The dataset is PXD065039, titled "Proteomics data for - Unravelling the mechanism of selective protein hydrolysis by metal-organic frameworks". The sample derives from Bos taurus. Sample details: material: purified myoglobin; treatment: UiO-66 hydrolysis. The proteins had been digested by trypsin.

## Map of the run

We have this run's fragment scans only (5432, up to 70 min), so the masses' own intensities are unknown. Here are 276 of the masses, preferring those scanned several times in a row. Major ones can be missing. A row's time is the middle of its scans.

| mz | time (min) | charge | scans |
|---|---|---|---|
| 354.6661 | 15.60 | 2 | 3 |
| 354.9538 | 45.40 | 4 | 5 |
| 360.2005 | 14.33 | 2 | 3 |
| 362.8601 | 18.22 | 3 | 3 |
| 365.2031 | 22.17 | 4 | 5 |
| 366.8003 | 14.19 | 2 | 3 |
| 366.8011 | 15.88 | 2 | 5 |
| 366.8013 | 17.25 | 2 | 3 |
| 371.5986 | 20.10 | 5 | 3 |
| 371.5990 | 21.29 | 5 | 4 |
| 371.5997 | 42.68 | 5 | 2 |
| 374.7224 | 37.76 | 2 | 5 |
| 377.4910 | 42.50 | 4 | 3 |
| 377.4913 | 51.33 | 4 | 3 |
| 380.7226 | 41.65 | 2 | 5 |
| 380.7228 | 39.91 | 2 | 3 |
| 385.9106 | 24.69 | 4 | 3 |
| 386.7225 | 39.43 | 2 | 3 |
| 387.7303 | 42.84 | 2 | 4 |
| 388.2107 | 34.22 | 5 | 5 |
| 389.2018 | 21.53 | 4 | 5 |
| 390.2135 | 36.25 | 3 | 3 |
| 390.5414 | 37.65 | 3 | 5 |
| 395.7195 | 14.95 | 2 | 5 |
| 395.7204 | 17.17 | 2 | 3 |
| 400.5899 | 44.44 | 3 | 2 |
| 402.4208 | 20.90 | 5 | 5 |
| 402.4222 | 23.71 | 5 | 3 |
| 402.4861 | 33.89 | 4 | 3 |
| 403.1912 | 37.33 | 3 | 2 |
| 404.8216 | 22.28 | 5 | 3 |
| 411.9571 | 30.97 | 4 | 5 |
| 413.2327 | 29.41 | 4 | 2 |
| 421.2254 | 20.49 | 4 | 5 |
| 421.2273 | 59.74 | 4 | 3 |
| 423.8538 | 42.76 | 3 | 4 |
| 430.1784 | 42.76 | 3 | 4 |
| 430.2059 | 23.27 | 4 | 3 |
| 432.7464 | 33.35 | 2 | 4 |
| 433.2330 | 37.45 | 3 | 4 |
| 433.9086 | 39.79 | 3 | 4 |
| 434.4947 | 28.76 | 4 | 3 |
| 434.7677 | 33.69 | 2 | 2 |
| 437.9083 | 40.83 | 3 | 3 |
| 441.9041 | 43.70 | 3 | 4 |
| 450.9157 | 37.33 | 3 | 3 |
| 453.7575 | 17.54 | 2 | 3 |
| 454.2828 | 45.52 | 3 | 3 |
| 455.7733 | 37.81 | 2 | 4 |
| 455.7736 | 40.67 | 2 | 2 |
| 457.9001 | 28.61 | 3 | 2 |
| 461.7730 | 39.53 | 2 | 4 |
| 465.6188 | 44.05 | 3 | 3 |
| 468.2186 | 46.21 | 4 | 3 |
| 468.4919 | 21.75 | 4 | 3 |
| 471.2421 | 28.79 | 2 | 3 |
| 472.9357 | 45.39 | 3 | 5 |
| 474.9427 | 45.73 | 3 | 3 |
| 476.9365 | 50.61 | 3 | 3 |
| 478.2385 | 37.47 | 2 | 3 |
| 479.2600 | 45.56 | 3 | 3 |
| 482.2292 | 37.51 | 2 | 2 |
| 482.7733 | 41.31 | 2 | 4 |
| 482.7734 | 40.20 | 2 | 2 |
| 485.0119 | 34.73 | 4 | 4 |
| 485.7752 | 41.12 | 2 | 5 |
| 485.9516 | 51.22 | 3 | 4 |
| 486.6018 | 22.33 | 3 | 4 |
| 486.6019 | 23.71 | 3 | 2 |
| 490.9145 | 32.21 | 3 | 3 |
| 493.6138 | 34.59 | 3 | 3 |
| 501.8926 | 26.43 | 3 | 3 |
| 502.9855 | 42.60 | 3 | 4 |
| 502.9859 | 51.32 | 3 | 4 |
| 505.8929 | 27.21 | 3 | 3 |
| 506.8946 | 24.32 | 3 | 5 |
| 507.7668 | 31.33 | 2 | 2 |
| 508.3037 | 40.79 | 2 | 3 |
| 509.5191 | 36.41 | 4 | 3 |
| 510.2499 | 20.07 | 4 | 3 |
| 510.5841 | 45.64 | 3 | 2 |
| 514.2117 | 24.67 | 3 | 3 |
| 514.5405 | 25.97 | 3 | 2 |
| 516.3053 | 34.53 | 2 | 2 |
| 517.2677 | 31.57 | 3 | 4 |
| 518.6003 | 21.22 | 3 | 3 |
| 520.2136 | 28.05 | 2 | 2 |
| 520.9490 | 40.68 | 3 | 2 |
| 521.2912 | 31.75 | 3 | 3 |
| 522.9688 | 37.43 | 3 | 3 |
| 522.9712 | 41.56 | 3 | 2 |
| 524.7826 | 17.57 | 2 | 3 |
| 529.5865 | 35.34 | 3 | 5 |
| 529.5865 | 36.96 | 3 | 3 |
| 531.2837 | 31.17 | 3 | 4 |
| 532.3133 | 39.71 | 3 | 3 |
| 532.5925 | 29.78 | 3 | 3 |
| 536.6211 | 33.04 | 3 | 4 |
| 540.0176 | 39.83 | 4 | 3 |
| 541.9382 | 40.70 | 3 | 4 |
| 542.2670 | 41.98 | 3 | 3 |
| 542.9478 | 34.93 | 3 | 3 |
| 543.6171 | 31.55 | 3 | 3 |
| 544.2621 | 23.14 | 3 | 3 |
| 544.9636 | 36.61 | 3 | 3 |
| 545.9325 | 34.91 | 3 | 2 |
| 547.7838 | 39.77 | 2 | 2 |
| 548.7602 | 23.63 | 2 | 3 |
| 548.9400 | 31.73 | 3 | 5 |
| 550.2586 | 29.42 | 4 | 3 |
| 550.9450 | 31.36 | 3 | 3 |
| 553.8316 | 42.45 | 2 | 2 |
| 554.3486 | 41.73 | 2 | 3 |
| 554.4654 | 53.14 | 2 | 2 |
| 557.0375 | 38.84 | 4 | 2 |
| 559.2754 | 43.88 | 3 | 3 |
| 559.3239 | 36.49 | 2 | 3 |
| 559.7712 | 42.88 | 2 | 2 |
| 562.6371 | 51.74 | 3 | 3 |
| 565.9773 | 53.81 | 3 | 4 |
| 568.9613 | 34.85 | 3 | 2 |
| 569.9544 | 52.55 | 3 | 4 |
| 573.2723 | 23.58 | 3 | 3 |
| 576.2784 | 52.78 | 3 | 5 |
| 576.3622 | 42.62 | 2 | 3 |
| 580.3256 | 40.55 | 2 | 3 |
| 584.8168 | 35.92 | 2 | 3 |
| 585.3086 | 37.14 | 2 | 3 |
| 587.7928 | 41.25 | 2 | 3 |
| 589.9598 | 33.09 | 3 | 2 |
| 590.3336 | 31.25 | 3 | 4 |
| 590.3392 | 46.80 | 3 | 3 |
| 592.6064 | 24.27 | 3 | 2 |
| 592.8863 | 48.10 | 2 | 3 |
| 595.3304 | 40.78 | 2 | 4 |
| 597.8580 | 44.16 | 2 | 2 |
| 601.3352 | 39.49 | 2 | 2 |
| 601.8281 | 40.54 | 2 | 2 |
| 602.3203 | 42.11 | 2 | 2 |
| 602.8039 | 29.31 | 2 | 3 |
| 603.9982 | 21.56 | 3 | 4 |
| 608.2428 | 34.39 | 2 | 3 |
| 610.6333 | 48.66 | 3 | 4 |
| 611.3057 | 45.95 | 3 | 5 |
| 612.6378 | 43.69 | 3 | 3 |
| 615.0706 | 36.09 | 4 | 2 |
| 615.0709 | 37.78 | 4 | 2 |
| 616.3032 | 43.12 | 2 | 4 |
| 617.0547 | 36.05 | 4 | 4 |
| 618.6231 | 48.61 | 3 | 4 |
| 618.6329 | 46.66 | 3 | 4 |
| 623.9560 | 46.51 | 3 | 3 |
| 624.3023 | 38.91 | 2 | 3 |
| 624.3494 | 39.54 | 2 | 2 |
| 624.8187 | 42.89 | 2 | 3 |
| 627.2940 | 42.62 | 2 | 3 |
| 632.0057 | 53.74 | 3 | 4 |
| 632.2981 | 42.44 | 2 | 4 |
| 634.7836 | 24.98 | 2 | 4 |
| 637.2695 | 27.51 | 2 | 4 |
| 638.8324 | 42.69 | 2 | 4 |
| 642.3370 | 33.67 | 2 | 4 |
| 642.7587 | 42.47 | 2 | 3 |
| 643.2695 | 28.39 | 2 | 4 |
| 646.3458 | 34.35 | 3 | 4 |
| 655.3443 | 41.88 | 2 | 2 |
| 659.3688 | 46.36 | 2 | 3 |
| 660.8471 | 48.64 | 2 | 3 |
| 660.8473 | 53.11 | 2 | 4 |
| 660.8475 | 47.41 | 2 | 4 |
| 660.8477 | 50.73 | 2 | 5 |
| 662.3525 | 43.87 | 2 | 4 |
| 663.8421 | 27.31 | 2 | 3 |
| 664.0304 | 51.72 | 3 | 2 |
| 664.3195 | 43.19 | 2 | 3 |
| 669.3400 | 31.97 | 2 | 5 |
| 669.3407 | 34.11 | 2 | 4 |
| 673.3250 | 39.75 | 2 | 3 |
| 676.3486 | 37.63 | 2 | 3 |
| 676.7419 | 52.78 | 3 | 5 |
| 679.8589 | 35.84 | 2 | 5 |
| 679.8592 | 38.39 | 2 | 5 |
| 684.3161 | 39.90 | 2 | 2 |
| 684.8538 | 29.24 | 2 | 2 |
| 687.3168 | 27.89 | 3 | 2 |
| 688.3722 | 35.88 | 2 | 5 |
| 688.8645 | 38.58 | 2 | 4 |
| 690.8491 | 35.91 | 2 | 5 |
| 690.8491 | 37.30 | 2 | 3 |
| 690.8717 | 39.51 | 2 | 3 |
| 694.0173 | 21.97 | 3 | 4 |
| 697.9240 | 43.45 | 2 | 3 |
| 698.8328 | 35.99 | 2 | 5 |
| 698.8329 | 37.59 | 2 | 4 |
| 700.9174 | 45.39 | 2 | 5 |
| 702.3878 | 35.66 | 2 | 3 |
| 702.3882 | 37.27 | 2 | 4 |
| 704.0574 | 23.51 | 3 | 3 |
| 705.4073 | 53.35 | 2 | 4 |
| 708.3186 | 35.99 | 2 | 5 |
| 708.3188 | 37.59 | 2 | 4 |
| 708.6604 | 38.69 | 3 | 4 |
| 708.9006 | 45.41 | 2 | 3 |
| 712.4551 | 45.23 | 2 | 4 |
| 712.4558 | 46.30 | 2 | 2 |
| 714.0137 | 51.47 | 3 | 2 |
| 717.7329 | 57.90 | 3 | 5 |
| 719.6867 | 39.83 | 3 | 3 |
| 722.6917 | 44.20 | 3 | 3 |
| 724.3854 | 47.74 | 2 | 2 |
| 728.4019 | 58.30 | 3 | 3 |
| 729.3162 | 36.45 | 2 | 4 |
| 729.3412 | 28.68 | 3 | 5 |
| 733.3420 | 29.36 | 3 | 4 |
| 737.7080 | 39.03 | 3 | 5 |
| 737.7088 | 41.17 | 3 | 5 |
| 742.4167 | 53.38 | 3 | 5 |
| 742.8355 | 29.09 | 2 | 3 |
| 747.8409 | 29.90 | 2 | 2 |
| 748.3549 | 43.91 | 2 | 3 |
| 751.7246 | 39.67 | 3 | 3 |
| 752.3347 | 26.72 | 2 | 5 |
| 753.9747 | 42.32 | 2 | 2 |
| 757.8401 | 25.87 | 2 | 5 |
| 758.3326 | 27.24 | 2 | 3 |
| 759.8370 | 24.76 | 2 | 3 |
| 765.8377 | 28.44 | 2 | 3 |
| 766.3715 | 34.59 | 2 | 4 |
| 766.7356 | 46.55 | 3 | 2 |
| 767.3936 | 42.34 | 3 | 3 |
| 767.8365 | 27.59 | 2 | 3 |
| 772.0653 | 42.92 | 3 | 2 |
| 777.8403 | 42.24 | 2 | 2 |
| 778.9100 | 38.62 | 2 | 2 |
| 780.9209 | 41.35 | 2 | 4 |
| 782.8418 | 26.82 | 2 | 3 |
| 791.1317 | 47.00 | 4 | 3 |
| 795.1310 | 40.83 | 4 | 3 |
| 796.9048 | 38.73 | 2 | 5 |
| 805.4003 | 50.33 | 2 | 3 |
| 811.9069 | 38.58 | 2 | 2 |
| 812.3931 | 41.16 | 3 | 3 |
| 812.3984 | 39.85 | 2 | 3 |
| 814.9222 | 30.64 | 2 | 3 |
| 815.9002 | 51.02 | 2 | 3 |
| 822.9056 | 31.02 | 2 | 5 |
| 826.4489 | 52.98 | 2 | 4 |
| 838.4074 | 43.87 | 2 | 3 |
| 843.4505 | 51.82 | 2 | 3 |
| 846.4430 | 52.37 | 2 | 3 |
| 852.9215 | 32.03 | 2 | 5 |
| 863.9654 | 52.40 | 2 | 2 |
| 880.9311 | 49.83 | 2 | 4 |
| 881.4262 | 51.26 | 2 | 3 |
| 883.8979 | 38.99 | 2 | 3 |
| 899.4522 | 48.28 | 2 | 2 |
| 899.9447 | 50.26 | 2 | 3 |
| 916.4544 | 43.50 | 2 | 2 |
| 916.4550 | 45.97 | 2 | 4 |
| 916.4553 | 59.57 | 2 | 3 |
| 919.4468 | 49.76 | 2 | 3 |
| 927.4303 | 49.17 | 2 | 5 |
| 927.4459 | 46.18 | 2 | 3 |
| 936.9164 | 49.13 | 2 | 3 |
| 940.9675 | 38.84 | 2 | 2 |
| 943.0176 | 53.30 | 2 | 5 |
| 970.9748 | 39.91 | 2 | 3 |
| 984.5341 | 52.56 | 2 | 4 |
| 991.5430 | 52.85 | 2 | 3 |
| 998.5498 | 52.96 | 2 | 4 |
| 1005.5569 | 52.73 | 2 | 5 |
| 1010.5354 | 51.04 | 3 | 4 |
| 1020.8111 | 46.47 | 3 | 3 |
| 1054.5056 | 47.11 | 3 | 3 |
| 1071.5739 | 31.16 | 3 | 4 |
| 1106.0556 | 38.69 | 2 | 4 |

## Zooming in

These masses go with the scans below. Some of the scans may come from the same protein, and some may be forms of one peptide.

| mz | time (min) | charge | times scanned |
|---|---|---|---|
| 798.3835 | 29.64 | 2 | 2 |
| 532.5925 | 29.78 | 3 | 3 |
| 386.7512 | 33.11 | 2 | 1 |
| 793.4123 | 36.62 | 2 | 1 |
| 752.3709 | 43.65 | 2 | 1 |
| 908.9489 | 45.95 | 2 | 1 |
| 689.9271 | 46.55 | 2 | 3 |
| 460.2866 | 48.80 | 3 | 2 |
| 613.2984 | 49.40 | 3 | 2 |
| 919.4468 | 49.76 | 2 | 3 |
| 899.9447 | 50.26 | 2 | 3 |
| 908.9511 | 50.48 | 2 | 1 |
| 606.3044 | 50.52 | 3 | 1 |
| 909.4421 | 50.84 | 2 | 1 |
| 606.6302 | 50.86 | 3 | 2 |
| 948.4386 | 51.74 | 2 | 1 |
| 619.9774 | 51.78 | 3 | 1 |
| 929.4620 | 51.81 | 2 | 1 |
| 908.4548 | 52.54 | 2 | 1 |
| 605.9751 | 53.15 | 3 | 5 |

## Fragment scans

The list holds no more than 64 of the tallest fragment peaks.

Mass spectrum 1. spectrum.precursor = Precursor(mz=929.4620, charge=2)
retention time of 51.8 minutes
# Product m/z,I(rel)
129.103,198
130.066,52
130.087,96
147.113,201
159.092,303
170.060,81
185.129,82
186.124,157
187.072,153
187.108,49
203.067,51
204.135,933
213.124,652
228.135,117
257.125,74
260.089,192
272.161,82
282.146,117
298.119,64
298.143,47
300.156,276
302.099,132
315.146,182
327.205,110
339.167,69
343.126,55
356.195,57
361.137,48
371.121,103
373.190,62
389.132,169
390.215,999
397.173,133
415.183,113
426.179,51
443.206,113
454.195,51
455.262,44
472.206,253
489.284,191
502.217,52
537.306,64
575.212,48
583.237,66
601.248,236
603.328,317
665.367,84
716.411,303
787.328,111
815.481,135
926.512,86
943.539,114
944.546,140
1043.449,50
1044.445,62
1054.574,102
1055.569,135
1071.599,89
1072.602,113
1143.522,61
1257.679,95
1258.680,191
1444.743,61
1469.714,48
Candidates, best first:
1. [+42.0106]-GLSDGEWQQVLNVWGK, 0.99
Fragment matches:
147.113	y1
204.135	y2
390.215	y3
489.284	y4
603.328	y5
716.411	y6
815.481	y7
943.539	y8
1071.599	y9
1257.679	y10
213.124	b2
300.156	b3
415.183	b4
472.206	b5
601.248	b6
787.328	b7
1043.449	b9
129.103	y1-H2O
130.087	y1-NH3
186.124	y2-H2O
187.108	y2-NH3
373.190	y3-NH3
926.512	y8-NH3
1054.574	y9-NH3
282.146	b3-H2O
397.173	b4-H2O
454.195	b5-H2O
583.237	b6-H2O
185.129	a2
272.161	a3
187.072	int. GE
203.067	int. SD
228.135	int. QV
257.125	int. QQ
260.089	int. SDG
302.099	int. DGE
315.146	int. WQ
327.205	int. VLN
356.195	int. QQV
389.132	int. SDGE
443.206	int. WQQ
455.262	int. QVLN
159.092	Imm-W
1044.445	b9 iso1
1055.569	y9-NH3 iso1
1072.602	y9 iso1

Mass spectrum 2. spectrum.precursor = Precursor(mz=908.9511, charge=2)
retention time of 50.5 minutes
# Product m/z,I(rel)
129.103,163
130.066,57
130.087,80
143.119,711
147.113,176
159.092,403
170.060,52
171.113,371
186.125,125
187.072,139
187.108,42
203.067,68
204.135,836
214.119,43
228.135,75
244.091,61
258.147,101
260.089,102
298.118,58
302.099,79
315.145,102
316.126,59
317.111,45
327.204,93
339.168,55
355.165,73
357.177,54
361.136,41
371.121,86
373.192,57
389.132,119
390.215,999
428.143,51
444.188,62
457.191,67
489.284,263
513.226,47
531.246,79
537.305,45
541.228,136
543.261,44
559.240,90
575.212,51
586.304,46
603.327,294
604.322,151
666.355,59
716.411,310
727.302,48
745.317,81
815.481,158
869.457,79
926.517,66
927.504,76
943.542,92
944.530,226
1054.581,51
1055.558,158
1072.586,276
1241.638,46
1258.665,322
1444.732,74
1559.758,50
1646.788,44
Against scan 1, this peptide measures about 41.02 Da lighter. The peaks in common include scan 1's y1, y2, y3, y4, y5, y6 and y7.
Candidates, best first:
1. GLSDGEWQQ[+0.9840]VLNVWGK, 0.90
2. GLSDGEWQ[+0.9840]QVLNVWGK, 0.10
Fragment matches (best match):
147.113	y1
204.135	y2
390.215	y3
489.284	y4
603.327	y5
716.411	y6
815.481	y7
944.530	y8
1072.586	y9
1258.665	y10
1444.732	y12
1559.758	y13
1646.788	y14
171.113	b2
258.147	b3
559.240	b6
745.317	b7
129.103	y1-H2O
130.087	y1-NH3
186.125	y2-H2O
187.108	y2-NH3
373.192	y3-NH3
586.304	y5-NH3
927.504	y8-NH3
1055.558	y9-NH3
1241.638	y10-NH3
355.165	b4-H2O
541.228	b6-H2O
727.302	b7-H2O
143.119	a2
531.246	a6
187.072	int. GE
203.067	int. SD
214.119	int. NV
228.135	int. LN
260.089	int. SDG
302.099	int. DGE
315.145	int. WQ
327.204	int. VLN
357.177	int. QQ[+0.9840]V
389.132	int. SDGE
444.188	int. EWQ
543.261	int. WQQ[+0.9840]V
159.092	Imm-W

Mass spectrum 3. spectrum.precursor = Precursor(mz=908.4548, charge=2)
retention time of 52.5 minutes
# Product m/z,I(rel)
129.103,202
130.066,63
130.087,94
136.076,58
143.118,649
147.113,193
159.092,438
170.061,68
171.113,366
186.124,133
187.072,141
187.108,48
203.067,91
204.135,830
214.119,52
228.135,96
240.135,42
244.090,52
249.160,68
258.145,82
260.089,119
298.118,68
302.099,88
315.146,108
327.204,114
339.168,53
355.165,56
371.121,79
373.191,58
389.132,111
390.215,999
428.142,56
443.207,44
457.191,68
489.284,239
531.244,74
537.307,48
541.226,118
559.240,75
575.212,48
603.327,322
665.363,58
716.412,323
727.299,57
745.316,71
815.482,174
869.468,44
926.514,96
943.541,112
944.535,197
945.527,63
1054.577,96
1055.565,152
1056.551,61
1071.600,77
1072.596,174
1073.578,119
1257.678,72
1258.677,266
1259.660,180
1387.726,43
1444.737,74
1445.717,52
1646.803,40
Compared with scan 2, the neutral mass is about 0.99 Da lighter. The peaks in common include scan 2's b7, y1, y2, y3, y4, y5, y6 and y7. Shifted by that mass: scan 2's y8 to 943.541, y9 to 1071.600, y10 to 1257.678.
Candidates, best first:
1. GLSDGEWQQVLNVWGK, 0.99
Fragment matches:
147.113	y1
204.135	y2
390.215	y3
489.284	y4
603.327	y5
716.412	y6
815.482	y7
943.541	y8
1071.600	y9
1257.678	y10
171.113	b2
258.145	b3
559.240	b6
745.316	b7
129.103	y1-H2O
130.087	y1-NH3
186.124	y2-H2O
187.108	y2-NH3
373.191	y3-NH3
926.514	y8-NH3
1054.577	y9-NH3
240.135	b3-H2O
355.165	b4-H2O
541.226	b6-H2O
143.118	a2
531.244	a6
187.072	int. GE
203.067	int. SD
214.119	int. NV
228.135	int. QV
260.089	int. SDG
302.099	int. DGE
315.146	int. WQ
327.204	int. VLN
389.132	int. SDGE
443.207	int. WQQ
159.092	Imm-W

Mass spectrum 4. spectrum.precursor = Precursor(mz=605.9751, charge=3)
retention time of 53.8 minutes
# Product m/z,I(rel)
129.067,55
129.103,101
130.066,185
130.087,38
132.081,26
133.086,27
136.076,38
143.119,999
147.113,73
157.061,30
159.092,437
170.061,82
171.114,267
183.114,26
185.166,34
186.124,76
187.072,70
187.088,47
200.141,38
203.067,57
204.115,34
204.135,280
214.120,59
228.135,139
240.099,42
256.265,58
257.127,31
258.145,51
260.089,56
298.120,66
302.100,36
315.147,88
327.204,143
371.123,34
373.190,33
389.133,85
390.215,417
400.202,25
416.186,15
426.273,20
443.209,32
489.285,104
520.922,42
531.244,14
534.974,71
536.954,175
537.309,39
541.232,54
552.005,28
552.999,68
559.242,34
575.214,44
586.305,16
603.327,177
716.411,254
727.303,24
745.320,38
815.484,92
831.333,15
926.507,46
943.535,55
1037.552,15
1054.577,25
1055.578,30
Same neutral mass as scan 3, at another charge. Recurring here: scan 3's y1, y2, y3, y4, y5, y6, y7 and y8.
Candidates, best first:
1. GLSDGEWQQVLNVWGK, 0.99
Fragment matches:
147.113	y1
204.135	y2
390.215	y3
489.285	y4
603.327	y5
716.411	y6
815.484	y7
943.535	y8
171.114	b2
258.145	b3
559.242	b6
745.320	b7
129.103	y1-H2O
130.087	y1-NH3
186.124	y2-H2O
373.190	y3-NH3
586.305	y5-NH3
926.507	y8-NH3
1054.577	y9-NH3
541.232	b6-H2O
727.303	b7-H2O
143.119	a2
531.244	a6
187.072	int. GE
200.141	int. QV-CO
203.067	int. SD
214.120	int. NV
228.135	int. QV
257.127	int. QQ
260.089	int. SDG
302.100	int. DGE
315.147	int. WQ
327.204	int. VLN
389.133	int. SDGE
400.202	int. NVW
426.273	int. VLNV
443.209	int. WQQ
159.092	Imm-W
1055.578	y9-NH3 iso1

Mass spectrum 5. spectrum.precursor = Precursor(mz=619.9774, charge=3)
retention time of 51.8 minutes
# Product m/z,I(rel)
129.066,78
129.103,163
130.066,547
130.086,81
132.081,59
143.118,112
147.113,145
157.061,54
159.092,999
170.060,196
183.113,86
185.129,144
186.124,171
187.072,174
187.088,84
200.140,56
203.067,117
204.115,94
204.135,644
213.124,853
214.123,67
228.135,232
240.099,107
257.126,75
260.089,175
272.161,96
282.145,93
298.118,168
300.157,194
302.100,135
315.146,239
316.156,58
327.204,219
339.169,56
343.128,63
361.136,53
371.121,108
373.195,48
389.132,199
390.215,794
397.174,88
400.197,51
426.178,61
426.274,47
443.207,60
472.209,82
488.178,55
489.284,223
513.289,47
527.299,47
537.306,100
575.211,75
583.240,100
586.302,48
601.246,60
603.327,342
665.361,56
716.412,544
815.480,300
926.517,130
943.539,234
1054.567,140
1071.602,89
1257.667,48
Same neutral mass as scan 1, in a different charge state and at about the same time. The peaks in common include scan 1's y2, y3, y4, y5, y6, y7, y8 and y9.
Candidates, best first:
1. [+42.0106]-GLSDGEWQQVLNVWGK, 0.99
Fragment matches:
147.113	y1
204.135	y2
390.215	y3
489.284	y4
603.327	y5
716.412	y6
815.480	y7
943.539	y8
1071.602	y9
213.124	b2
300.157	b3
472.209	b5
601.246	b6
129.103	y1-H2O
130.086	y1-NH3
186.124	y2-H2O
586.302	y5-NH3
926.517	y8-NH3
1054.567	y9-NH3
282.145	b3-H2O
397.174	b4-H2O
583.240	b6-H2O
185.129	a2
272.161	a3
187.072	int. GE
200.140	int. QV-CO
203.067	int. SD
228.135	int. QV
257.126	int. QQ
260.089	int. SDG
302.100	int. DGE
315.146	int. WQ
327.204	int. VLN
389.132	int. SDGE
400.197	int. NVW
426.274	int. VLNV
443.207	int. WQQ
488.178	int. DGEW
159.092	Imm-W

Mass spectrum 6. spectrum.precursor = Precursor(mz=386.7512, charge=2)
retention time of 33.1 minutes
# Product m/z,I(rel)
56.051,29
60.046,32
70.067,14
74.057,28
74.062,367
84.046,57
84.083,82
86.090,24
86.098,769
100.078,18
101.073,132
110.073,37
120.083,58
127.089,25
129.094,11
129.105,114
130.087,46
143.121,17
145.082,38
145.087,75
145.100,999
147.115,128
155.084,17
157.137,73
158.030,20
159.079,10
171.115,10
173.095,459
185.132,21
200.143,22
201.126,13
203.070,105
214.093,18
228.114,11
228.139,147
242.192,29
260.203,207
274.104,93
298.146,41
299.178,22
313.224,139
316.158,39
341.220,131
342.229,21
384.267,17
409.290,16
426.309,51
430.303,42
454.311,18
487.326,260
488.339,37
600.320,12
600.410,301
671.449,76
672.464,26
Candidates, best first:
1. TALGGILK, 0.99
Fragment matches:
147.115	y1
430.303	y4
487.326	y5
600.410	y6
671.449	y7
173.095	b2
129.105	y1-H2O
130.087	y1-NH3
155.084	b2-H2O
145.100	a2
171.115	int. LG
341.220	int. LGGI
86.098	Imm-L/I

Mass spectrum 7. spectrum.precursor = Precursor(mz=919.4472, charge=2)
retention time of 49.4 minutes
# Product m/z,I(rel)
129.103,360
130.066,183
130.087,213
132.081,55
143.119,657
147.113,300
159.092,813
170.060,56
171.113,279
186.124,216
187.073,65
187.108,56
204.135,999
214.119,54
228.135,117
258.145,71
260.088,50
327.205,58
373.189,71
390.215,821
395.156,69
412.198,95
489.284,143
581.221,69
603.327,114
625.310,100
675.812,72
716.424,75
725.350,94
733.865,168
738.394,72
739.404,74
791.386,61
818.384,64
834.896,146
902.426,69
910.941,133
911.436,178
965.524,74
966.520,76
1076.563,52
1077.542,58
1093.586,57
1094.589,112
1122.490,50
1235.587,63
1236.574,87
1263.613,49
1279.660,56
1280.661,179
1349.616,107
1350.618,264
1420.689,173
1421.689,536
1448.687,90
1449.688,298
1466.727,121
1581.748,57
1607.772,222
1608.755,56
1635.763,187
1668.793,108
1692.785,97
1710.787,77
Candidates, best first: no reliable match

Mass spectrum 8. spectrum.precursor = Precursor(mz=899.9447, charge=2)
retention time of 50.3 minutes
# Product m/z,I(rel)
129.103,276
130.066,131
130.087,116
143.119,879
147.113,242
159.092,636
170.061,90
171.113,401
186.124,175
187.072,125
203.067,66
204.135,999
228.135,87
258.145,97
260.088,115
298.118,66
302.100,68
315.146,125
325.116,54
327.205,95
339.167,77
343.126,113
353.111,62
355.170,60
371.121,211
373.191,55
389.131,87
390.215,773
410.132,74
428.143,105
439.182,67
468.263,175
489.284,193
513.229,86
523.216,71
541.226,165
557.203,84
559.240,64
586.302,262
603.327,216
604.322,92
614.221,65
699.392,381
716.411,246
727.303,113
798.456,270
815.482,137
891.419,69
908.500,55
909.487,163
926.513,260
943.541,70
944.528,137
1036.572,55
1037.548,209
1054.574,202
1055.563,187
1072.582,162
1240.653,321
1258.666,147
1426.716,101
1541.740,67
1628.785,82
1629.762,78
Compared with scan 3, this peptide measures about 17.02 Da lighter. Recurring here: scan 3's b6, y1, y2, y3, y4, y5, y6 and y7. Shifted by that mass: that scan's y8 to 926.513, y9 to 1054.574, y10 to 1240.653.
Candidates, best first:
1. GLSDGEWQQ[-17.0265]VLNVWGK, 0.60
2. GLSDGEWQQVLN[-17.0265]VWGK, 0.10
Fragment matches (best match):
147.113	y1
204.135	y2
390.215	y3
489.284	y4
603.327	y5
716.411	y6
815.482	y7
926.513	y8
1054.574	y9
1240.653	y10
1426.716	y12
1541.740	y13
1628.785	y14
171.113	b2
258.145	b3
559.240	b6
129.103	y1-H2O
130.087	y1-NH3
186.124	y2-H2O
373.191	y3-NH3
586.302	y5-NH3
699.392	y6-NH3
798.456	y7-NH3
909.487	y8-NH3
1037.548	y9-NH3
541.226	b6-H2O
727.303	b7-H2O
143.119	a2
187.072	int. GE
203.067	int. SD
228.135	int. LN
260.088	int. SDG
302.100	int. DGE
315.146	int. WQ
327.205	int. VLN
339.167	int. QQ[-17.0265]V
389.131	int. SDGE
159.092	Imm-W

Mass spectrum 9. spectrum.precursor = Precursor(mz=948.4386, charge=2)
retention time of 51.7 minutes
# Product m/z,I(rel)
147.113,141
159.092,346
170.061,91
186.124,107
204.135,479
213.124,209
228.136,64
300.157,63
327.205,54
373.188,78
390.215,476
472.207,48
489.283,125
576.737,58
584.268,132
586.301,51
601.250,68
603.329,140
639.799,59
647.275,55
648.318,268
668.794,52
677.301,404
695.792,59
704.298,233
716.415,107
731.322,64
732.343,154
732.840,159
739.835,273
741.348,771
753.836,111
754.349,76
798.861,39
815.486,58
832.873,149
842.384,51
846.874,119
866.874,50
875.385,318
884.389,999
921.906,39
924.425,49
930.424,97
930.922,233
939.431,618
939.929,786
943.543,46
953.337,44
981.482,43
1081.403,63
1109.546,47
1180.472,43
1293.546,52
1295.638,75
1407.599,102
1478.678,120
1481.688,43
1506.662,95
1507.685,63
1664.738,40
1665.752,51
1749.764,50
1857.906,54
Against scan 4, the neutral mass is about 79.96 Da heavier. Shared peaks include that scan's y1, y2, y3, y4, y5, y6, y7 and y8.
Candidates, best first:
1. GLS[+79.9663]DGEWQQVLNVWGK, 0.60
Fragment matches:
147.113	y1
204.135	y2
390.215	y3
489.283	y4
603.329	y5
716.415	y6
815.486	y7
943.543	y8
953.337	b8
1081.403	b9
1180.472	b10
1293.546	b11
1407.599	b12
1506.662	b13
1749.764	b15
186.124	y2-H2O
373.188	y3-NH3
586.301	y5-NH3
1478.678	a13
939.431	p-H2O^2+
939.929	p-NH3^2+
327.205	int. VLN
159.092	Imm-W

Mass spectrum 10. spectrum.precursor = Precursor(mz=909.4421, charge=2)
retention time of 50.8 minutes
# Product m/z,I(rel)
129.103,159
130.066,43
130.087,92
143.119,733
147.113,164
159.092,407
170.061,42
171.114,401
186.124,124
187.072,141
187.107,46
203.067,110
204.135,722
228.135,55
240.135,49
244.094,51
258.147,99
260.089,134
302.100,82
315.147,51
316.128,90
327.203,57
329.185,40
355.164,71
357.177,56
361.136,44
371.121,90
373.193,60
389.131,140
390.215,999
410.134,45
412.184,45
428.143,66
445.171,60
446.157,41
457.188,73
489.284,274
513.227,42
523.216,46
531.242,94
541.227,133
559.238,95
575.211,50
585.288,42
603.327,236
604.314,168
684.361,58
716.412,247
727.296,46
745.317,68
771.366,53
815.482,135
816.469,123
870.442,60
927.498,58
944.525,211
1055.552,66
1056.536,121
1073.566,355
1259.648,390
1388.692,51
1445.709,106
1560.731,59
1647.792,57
Relative to scan 2, this peptide measures about 0.98 Da heavier. Recurring here: that scan's y1, y2, y3, y4, y5, y6, y7 and y8. Shifted by that mass: that scan's y9 to 1073.566, y10 to 1259.648, y12 to 1445.709, y13 to 1560.731.
Candidates, best first:
1. GLSDGEWQ[+0.9840]Q[+0.9840]VLNVWGK, 0.95
Fragment matches:
147.113	y1
204.135	y2
390.215	y3
489.284	y4
603.327	y5
716.412	y6
815.482	y7
944.525	y8
1073.566	y9
1259.648	y10
1388.692	y11
1445.709	y12
1560.731	y13
171.114	b2
258.147	b3
559.238	b6
745.317	b7
129.103	y1-H2O
130.087	y1-NH3
186.124	y2-H2O
187.107	y2-NH3
373.193	y3-NH3
927.498	y8-NH3
1056.536	y9-NH3
240.135	b3-H2O
355.164	b4-H2O
412.184	b5-H2O
541.227	b6-H2O
143.119	a2
531.242	a6
187.072	int. GE
203.067	int. SD
228.135	int. LN
260.089	int. SDG
302.100	int. DGE
316.128	int. EW
327.203	int. VLN
389.131	int. SDGE
445.171	int. EWQ[+0.9840]
159.092	Imm-W

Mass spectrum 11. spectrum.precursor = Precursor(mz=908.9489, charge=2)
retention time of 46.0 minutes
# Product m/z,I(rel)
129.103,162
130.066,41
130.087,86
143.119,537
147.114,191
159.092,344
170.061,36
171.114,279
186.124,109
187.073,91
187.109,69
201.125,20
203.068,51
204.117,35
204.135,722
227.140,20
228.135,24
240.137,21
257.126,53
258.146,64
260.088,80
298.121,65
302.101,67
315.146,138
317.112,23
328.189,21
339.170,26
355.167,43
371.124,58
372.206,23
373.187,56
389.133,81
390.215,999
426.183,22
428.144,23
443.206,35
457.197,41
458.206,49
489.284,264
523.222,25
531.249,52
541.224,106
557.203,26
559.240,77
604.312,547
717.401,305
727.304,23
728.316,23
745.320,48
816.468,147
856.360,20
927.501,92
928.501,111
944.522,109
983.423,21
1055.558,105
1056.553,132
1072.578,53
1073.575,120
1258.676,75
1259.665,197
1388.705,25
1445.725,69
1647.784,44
Same precursor as scan 2, but 5 min earlier. A modification may sit on another residue here, which would move the fragments between the two sites. Shared peaks include that scan's b7, y1, y2, y3, y4, y8, y9 and y10.
Candidates, best first:
1. GLSDGEWQQVLN[+0.9840]VWGK, 0.99
Fragment matches:
147.114	y1
204.135	y2
390.215	y3
489.284	y4
604.312	y5
717.401	y6
816.468	y7
944.522	y8
1072.578	y9
1258.676	y10
171.114	b2
258.146	b3
559.240	b6
745.320	b7
129.103	y1-H2O
130.087	y1-NH3
186.124	y2-H2O
187.109	y2-NH3
372.206	y3-H2O
373.187	y3-NH3
927.501	y8-NH3
1055.558	y9-NH3
240.137	b3-H2O
355.167	b4-H2O
541.224	b6-H2O
727.304	b7-H2O
856.360	b8-NH3
983.423	b9-H2O
143.119	a2
187.073	int. GE
201.125	int. LS
203.068	int. SD
228.135	int. QV
257.126	int. QQ
260.088	int. SDG
302.101	int. DGE
315.146	int. WQ
328.189	int. VLN[+0.9840]
389.133	int. SDGE
443.206	int. WQQ
458.206	int. N[+0.9840]VWG
159.092	Imm-W
1056.553	y9-NH3 iso1

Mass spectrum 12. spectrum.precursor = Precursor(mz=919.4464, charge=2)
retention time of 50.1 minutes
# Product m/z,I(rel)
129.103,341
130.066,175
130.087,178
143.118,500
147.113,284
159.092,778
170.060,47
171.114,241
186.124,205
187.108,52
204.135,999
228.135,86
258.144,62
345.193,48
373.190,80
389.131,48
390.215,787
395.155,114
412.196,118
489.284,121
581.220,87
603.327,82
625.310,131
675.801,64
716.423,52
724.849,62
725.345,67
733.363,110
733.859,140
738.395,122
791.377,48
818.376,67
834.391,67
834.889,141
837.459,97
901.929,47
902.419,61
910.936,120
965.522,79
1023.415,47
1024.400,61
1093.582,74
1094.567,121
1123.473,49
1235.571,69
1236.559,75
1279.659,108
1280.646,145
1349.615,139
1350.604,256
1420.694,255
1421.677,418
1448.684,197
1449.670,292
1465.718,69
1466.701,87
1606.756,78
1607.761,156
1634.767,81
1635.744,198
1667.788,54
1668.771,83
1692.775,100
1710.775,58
Candidates, best first: unidentified

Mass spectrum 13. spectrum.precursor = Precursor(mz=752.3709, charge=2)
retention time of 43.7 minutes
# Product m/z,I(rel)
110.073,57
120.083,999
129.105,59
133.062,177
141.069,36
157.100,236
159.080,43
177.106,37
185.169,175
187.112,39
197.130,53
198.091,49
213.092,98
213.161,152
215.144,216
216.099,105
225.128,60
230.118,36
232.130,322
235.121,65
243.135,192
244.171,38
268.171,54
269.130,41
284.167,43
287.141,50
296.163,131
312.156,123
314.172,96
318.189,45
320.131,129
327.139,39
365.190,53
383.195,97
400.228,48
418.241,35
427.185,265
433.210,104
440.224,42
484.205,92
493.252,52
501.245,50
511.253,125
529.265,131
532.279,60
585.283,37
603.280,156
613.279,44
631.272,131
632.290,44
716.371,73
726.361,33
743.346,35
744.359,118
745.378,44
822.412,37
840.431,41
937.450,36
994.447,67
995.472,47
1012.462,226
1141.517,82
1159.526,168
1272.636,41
Candidates, best first:
1. ELASQPDVDGFLVGG, 0.99
Fragment matches:
133.062	y2
232.130	y3
243.135	b2
314.172	b3
529.265	b5
1012.462	b10
1159.526	b11
296.163	b3-H2O
383.195	b4-H2O
511.253	b5-H2O
994.447	b10-H2O
1141.517	b11-H2O
213.161	int. LV
216.099	int. SQ
312.156	int. PDV
427.185	int. PDVD
433.210	int. DGFL
484.205	int. PDVDG
631.272	int. PDVDGF
120.083	Imm-F

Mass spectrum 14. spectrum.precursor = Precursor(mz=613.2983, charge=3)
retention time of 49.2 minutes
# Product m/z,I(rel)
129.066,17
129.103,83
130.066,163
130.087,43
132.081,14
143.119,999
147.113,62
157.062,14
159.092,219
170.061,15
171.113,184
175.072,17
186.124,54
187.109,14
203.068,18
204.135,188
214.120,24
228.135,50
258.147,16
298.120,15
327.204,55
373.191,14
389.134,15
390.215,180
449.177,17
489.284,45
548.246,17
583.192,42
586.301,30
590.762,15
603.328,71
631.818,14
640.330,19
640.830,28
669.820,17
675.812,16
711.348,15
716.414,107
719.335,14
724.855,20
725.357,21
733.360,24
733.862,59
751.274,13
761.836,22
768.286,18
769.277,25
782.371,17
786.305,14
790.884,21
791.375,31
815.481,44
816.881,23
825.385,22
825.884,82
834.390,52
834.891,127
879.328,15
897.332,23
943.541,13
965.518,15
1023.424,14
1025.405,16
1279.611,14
Relative to scan 4, the neutral mass is about 21.97 Da heavier. Recurring here: scan 4's y1, y2, y3, y4, y5, y6, y7 and y8.
Candidates, best first:
1. GLSDGEWQQVLNVWGK + a sodium ion in place of a proton (+21.982 Da) (site open), 0.90
Fragment matches:
147.113	y1
204.135	y2
390.215	y3
489.284	y4
603.328	y5
716.414	y6
815.481	y7
943.541	y8
733.360	y12^2+
790.884	y13^2+
834.390	y14^2+
171.113	b2
258.147	b3
1023.424	b9
129.103	y1-H2O
130.087	y1-NH3
186.124	y2-H2O
187.109	y2-NH3
373.191	y3-NH3
586.301	y5-NH3
724.855	y12-NH3^2+
782.371	y13-NH3^2+
825.385	y14-H2O^2+
825.884	y14-NH3^2+
143.119	a2
175.072	int. SD-CO
203.068	int. SD
214.120	int. NV
228.135	int. QV
327.204	int. VLN
159.092	Imm-W
725.357	y12-NH3^2+ iso1

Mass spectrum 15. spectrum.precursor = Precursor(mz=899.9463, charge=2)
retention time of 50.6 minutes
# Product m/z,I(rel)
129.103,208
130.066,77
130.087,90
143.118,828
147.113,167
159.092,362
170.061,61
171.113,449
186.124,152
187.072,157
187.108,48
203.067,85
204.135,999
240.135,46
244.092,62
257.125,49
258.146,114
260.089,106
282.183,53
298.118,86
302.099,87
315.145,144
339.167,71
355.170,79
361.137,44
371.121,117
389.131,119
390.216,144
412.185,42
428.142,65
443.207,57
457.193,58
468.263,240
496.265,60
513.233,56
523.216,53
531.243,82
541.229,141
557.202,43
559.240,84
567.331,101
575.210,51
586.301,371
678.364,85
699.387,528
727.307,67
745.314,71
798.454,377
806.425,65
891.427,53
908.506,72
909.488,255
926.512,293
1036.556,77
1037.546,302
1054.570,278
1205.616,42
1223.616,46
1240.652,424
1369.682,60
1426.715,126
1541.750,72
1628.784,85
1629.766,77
Relative to scan 3, the neutral mass is about 17.02 Da lighter. The peaks in common include scan 3's b2, b3, b6, b7, y1, y2 and y3. Shifted by that mass: that scan's y5 to 586.301, y6 to 699.387, y7 to 798.454, y8 to 926.512, y9 to 1054.570.
Candidates, best first:
1. GLSDGEWQQVLN[-17.0265]VWGK, 0.75
Fragment matches:
147.113	y1
204.135	y2
390.216	y3
586.301	y5
699.387	y6
798.454	y7
926.512	y8
1054.570	y9
1240.652	y10
1426.715	y12
1541.750	y13
1628.784	y14
171.113	b2
258.146	b3
559.240	b6
745.314	b7
129.103	y1-H2O
130.087	y1-NH3
186.124	y2-H2O
187.108	y2-NH3
909.488	y8-NH3
1037.546	y9-NH3
1223.616	y10-NH3
240.135	b3-H2O
412.185	b5-H2O
541.229	b6-H2O
727.307	b7-H2O
143.118	a2
531.243	a6
891.427	p-NH3^2+
187.072	int. GE
203.067	int. SD
257.125	int. QQ
260.089	int. SDG
302.099	int. DGE
315.145	int. WQ
389.131	int. SDGE
443.207	int. WQQ
159.092	Imm-W

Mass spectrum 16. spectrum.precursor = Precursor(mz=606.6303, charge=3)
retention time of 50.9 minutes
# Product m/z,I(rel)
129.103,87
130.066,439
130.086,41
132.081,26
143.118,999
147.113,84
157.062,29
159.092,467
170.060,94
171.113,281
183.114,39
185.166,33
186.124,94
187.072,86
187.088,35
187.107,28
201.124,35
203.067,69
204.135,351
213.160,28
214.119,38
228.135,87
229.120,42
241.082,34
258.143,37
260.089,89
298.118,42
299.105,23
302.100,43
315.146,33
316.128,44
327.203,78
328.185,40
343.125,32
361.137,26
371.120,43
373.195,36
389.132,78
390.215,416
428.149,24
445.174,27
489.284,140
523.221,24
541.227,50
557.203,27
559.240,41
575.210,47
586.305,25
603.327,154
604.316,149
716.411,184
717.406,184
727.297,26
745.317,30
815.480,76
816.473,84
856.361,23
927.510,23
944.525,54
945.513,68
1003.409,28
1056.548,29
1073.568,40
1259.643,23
The same neutral mass as scan 10, in a different charge state and at about the same time. Shared peaks include that scan's y3, y4, y5, y6, y7, y8, y9 and y10.
Candidates, best first:
1. GLSDGEWQ[+0.9840]Q[+0.9840]VLNVWGK, 0.95
Fragment matches:
147.113	y1
204.135	y2
390.215	y3
489.284	y4
603.327	y5
716.411	y6
815.480	y7
944.525	y8
1073.568	y9
1259.643	y10
171.113	b2
258.143	b3
559.240	b6
745.317	b7
1003.409	b9
129.103	y1-H2O
130.086	y1-NH3
186.124	y2-H2O
187.107	y2-NH3
586.305	y5-NH3
1056.548	y9-NH3
541.227	b6-H2O
143.118	a2
183.114	int. LS-H2O
185.166	int. VL-CO
187.072	int. GE
201.124	int. LS
203.067	int. SD
213.160	int. VL
214.119	int. NV
228.135	int. LN
229.120	int. Q[+0.9840]V
260.089	int. SDG
298.118	int. EW-H2O
302.100	int. DGE
316.128	int. EW
327.203	int. VLN
389.132	int. SDGE
445.174	int. EWQ[+0.9840]
159.092	Imm-W

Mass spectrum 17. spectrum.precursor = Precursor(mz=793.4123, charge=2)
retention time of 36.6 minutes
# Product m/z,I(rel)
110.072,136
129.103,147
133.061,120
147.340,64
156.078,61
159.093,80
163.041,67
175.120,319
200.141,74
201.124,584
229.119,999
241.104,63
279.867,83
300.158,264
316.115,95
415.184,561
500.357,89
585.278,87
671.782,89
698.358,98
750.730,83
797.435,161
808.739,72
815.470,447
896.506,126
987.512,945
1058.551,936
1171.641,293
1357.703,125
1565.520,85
Candidates, best first:
1. DLADIAAFFRSGFR, 0.90
Fragment matches:
175.120	y1
987.512	y8
1058.551	y9
1171.641	y10
1357.703	y12
229.119	b2
300.158	b3
415.184	b4
201.124	a2

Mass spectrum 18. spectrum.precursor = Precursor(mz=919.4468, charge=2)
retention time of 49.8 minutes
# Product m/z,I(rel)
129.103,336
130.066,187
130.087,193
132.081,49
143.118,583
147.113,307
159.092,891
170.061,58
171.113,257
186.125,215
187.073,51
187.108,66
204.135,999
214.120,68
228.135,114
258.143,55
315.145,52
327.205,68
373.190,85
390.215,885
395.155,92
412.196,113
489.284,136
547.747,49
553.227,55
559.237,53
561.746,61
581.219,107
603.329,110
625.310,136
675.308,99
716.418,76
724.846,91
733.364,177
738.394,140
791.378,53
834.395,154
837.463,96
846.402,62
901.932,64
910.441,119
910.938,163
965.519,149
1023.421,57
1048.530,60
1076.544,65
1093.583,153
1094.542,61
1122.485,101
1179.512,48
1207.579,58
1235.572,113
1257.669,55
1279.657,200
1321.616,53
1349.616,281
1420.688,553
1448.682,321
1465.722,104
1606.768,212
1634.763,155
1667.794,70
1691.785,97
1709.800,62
Candidates, best first: no reliable match

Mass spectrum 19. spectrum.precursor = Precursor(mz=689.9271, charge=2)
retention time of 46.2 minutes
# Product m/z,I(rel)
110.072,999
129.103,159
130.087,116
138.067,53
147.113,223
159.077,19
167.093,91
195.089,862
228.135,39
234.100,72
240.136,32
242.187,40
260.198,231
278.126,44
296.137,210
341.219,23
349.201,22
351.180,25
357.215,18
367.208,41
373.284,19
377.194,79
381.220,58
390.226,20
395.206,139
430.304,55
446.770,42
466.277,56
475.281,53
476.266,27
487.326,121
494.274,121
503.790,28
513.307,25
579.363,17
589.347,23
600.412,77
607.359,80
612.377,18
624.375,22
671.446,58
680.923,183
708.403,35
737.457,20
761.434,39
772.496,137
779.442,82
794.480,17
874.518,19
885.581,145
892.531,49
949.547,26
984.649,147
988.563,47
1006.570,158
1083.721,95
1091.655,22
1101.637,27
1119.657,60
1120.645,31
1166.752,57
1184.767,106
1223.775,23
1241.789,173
Relative to scan 6, the neutral mass is about 606.35 Da heavier. Recurring here: that scan's y1, y4, y5, y6 and y7. Shifted by that mass: scan 6's b2 to 779.442 (b8 here).
Candidates, best first:
1. HGTVVLTALGGILK, 0.99
Fragment matches:
147.113	y1
260.198	y2
373.284	y3
430.304	y4
487.326	y5
600.412	y6
671.446	y7
772.496	y8
885.581	y9
984.649	y10
1083.721	y11
1184.767	y12
1241.789	y13
195.089	b2
296.137	b3
395.206	b4
494.274	b5
607.359	b6
708.403	b7
779.442	b8
390.226	b8^2+
892.531	b9
446.770	b9^2+
949.547	b10
475.281	b10^2+
1006.570	b11
503.790	b11^2+
1119.657	b12
129.103	y1-H2O
130.087	y1-NH3
242.187	y2-H2O
1166.752	y12-H2O
1223.775	y13-H2O
278.126	b3-H2O
377.194	b4-H2O
476.266	b5-H2O
589.347	b6-H2O
761.434	b8-H2O
381.220	b8-H2O^2+
874.518	b9-H2O
466.277	b10-H2O^2+
988.563	b11-H2O
1101.637	b12-H2O
167.093	a2
367.208	a4
579.363	a6
1091.655	a12
680.923	p-H2O^2+
159.077	int. GT
228.135	int. LGG
341.219	int. LGGI
357.215	int. GTVV
110.072	Imm-H

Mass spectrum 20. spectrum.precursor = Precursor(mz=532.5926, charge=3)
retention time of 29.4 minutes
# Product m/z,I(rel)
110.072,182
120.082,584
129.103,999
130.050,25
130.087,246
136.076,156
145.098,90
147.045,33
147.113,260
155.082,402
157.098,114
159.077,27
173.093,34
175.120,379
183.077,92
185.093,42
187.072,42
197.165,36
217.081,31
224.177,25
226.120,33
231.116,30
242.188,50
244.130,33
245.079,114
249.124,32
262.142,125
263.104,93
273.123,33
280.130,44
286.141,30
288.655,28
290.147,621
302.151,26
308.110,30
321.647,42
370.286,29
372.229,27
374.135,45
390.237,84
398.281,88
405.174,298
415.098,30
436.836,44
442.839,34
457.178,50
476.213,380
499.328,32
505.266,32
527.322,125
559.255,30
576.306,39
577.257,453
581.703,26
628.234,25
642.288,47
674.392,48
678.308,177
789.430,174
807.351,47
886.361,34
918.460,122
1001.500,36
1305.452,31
Candidates, best first:
1. KLGVEFDETTADDR, 0.99
Fragment matches:
175.120	y1
290.147	y2
405.174	y3
476.213	y4
577.257	y5
678.308	y6
807.351	y7
242.188	b2
398.281	b4
527.322	b5
674.392	b6
918.460	b8
273.123	y2-NH3
559.255	y5-H2O
280.130	y5-H2O^2+
224.177	b2-H2O
1001.500	b9-H2O
370.286	a4
499.328	a5
129.103	int. GV-CO
145.098	int. TA-CO
155.082	int. TA-H2O
157.098	int. GV
159.077	int. AD-CO
173.093	int. TA
187.072	int. AD
217.081	int. DE-CO
245.079	int. DE
263.104	int. FD
286.141	int. GVE
120.082	Imm-F

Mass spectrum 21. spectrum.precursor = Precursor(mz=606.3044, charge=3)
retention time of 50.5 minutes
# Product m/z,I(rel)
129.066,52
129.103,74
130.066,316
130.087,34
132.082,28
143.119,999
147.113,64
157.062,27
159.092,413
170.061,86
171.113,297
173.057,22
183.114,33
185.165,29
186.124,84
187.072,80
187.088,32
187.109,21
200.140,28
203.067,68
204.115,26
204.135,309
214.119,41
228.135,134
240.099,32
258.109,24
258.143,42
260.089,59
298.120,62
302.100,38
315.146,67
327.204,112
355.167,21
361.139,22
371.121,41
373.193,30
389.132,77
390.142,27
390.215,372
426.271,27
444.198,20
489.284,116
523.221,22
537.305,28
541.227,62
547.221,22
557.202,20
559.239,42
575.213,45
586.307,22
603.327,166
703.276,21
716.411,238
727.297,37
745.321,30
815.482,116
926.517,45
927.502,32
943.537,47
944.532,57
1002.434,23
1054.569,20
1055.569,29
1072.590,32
Same neutral mass as scan 2, at another charge and at about the same time. Recurring here: that scan's y2, y3, y4, y5, y6, y7, y8 and y9.
Candidates, best first:
1. GLSDGEWQQ[+0.9840]VLNVWGK, 0.60
2. GLSDGEWQ[+0.9840]QVLNVWGK, 0.35
Fragment matches (best match):
147.113	y1
204.135	y2
390.215	y3
489.284	y4
603.327	y5
716.411	y6
815.482	y7
944.532	y8
1072.590	y9
171.113	b2
258.143	b3
559.239	b6
745.321	b7
129.103	y1-H2O
130.087	y1-NH3
186.124	y2-H2O
187.109	y2-NH3
586.307	y5-NH3
927.502	y8-NH3
355.167	b4-H2O
541.227	b6-H2O
143.119	a2
173.057	int. DG
187.072	int. GE
200.140	int. LN-CO
203.067	int. SD
214.119	int. NV
228.135	int. LN
258.109	int. QQ[+0.9840]
260.089	int. SDG
302.100	int. DGE
315.146	int. WQ
327.204	int. VLN
389.132	int. SDGE
426.271	int. VLNV
159.092	Imm-W

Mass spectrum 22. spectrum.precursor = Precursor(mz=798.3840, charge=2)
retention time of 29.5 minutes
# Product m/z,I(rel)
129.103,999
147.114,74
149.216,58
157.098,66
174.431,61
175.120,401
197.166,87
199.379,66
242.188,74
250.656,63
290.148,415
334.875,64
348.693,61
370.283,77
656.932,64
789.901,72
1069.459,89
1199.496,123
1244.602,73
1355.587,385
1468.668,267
The same neutral mass as scan 20, in a different charge state and at about the same time. Shared peaks include scan 20's b2, y1 and y2.
Candidates, best first:
1. KLGVEFDETTADDR, 0.90
Fragment matches:
175.120	y1
290.148	y2
1069.459	y9
242.188	b2

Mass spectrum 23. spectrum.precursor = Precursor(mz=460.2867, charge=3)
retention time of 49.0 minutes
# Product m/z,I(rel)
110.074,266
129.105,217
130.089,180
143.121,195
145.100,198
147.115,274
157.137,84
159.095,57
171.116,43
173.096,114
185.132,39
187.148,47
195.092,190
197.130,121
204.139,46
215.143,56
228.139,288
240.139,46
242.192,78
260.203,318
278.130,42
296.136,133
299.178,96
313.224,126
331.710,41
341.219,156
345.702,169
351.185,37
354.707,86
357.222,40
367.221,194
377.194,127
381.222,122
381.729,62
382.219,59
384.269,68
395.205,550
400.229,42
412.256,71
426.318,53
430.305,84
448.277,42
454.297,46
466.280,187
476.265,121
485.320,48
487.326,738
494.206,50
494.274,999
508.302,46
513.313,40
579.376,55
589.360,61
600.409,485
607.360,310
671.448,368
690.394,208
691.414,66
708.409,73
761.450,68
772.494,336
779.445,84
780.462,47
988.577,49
Same neutral mass as scan 19, at another charge, but 3 min later. The peaks in common include that scan's b7, b8, y1, y4, y5, y6, y7 and y8.
Candidates, best first:
1. HGTVVLTALGGILK, 0.99
Fragment matches:
147.115	y1
187.148	y3^2+
430.305	y4
487.326	y5
600.409	y6
671.448	y7
772.494	y8
296.136	b3
395.205	b4
494.274	b5
607.360	b6
708.409	b7
354.707	b7^2+
779.445	b8
130.089	y1-NH3
377.194	b4-H2O
476.265	b5-H2O
690.394	b7-H2O
345.702	b7-H2O^2+
381.222	b8-H2O^2+
466.280	a5
341.219	int. LGGI
110.074	Imm-H

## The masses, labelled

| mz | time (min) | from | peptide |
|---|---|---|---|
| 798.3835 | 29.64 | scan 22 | KLGVEFDETTADDR |
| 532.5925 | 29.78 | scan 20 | KLGVEFDETTADDR |
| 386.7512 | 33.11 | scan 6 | TALGGILK |
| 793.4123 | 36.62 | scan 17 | DLADIAAFFRSGFR |
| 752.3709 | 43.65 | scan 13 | ELASQPDVDGFLVGG |
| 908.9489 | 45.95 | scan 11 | GLSDGEWQQVLN[+0.9840]VWGK |
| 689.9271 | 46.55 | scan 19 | HGTVVLTALGGILK |
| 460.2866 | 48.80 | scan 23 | HGTVVLTALGGILK |
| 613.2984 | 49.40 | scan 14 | GLSDGEWQQVLNVWGK with a sodium ion in place of a proton (+21.982 Da); the site is not settled |
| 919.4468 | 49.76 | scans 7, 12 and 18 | unassigned |
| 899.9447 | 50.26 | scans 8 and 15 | GLSDGEWQQVLN[-17.0265]VWGK (uncertain) |
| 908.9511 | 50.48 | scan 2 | GLSDGEWQQ[+0.9840]VLNVWGK (site uncertain) |
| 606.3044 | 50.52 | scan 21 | GLSDGEWQQ[+0.9840]VLNVWGK (site uncertain) |
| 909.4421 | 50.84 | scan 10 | GLSDGEWQ[+0.9840]Q[+0.9840]VLNVWGK |
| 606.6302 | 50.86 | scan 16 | GLSDGEWQ[+0.9840]Q[+0.9840]VLNVWGK |
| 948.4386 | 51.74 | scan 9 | GLS[+79.9663]DGEWQQVLNVWGK (uncertain) |
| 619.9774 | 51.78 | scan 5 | [+42.0106]-GLSDGEWQQVLNVWGK |
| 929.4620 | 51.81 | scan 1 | [+42.0106]-GLSDGEWQQVLNVWGK |
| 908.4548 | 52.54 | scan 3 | GLSDGEWQQVLNVWGK |
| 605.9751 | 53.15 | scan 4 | GLSDGEWQQVLNVWGK |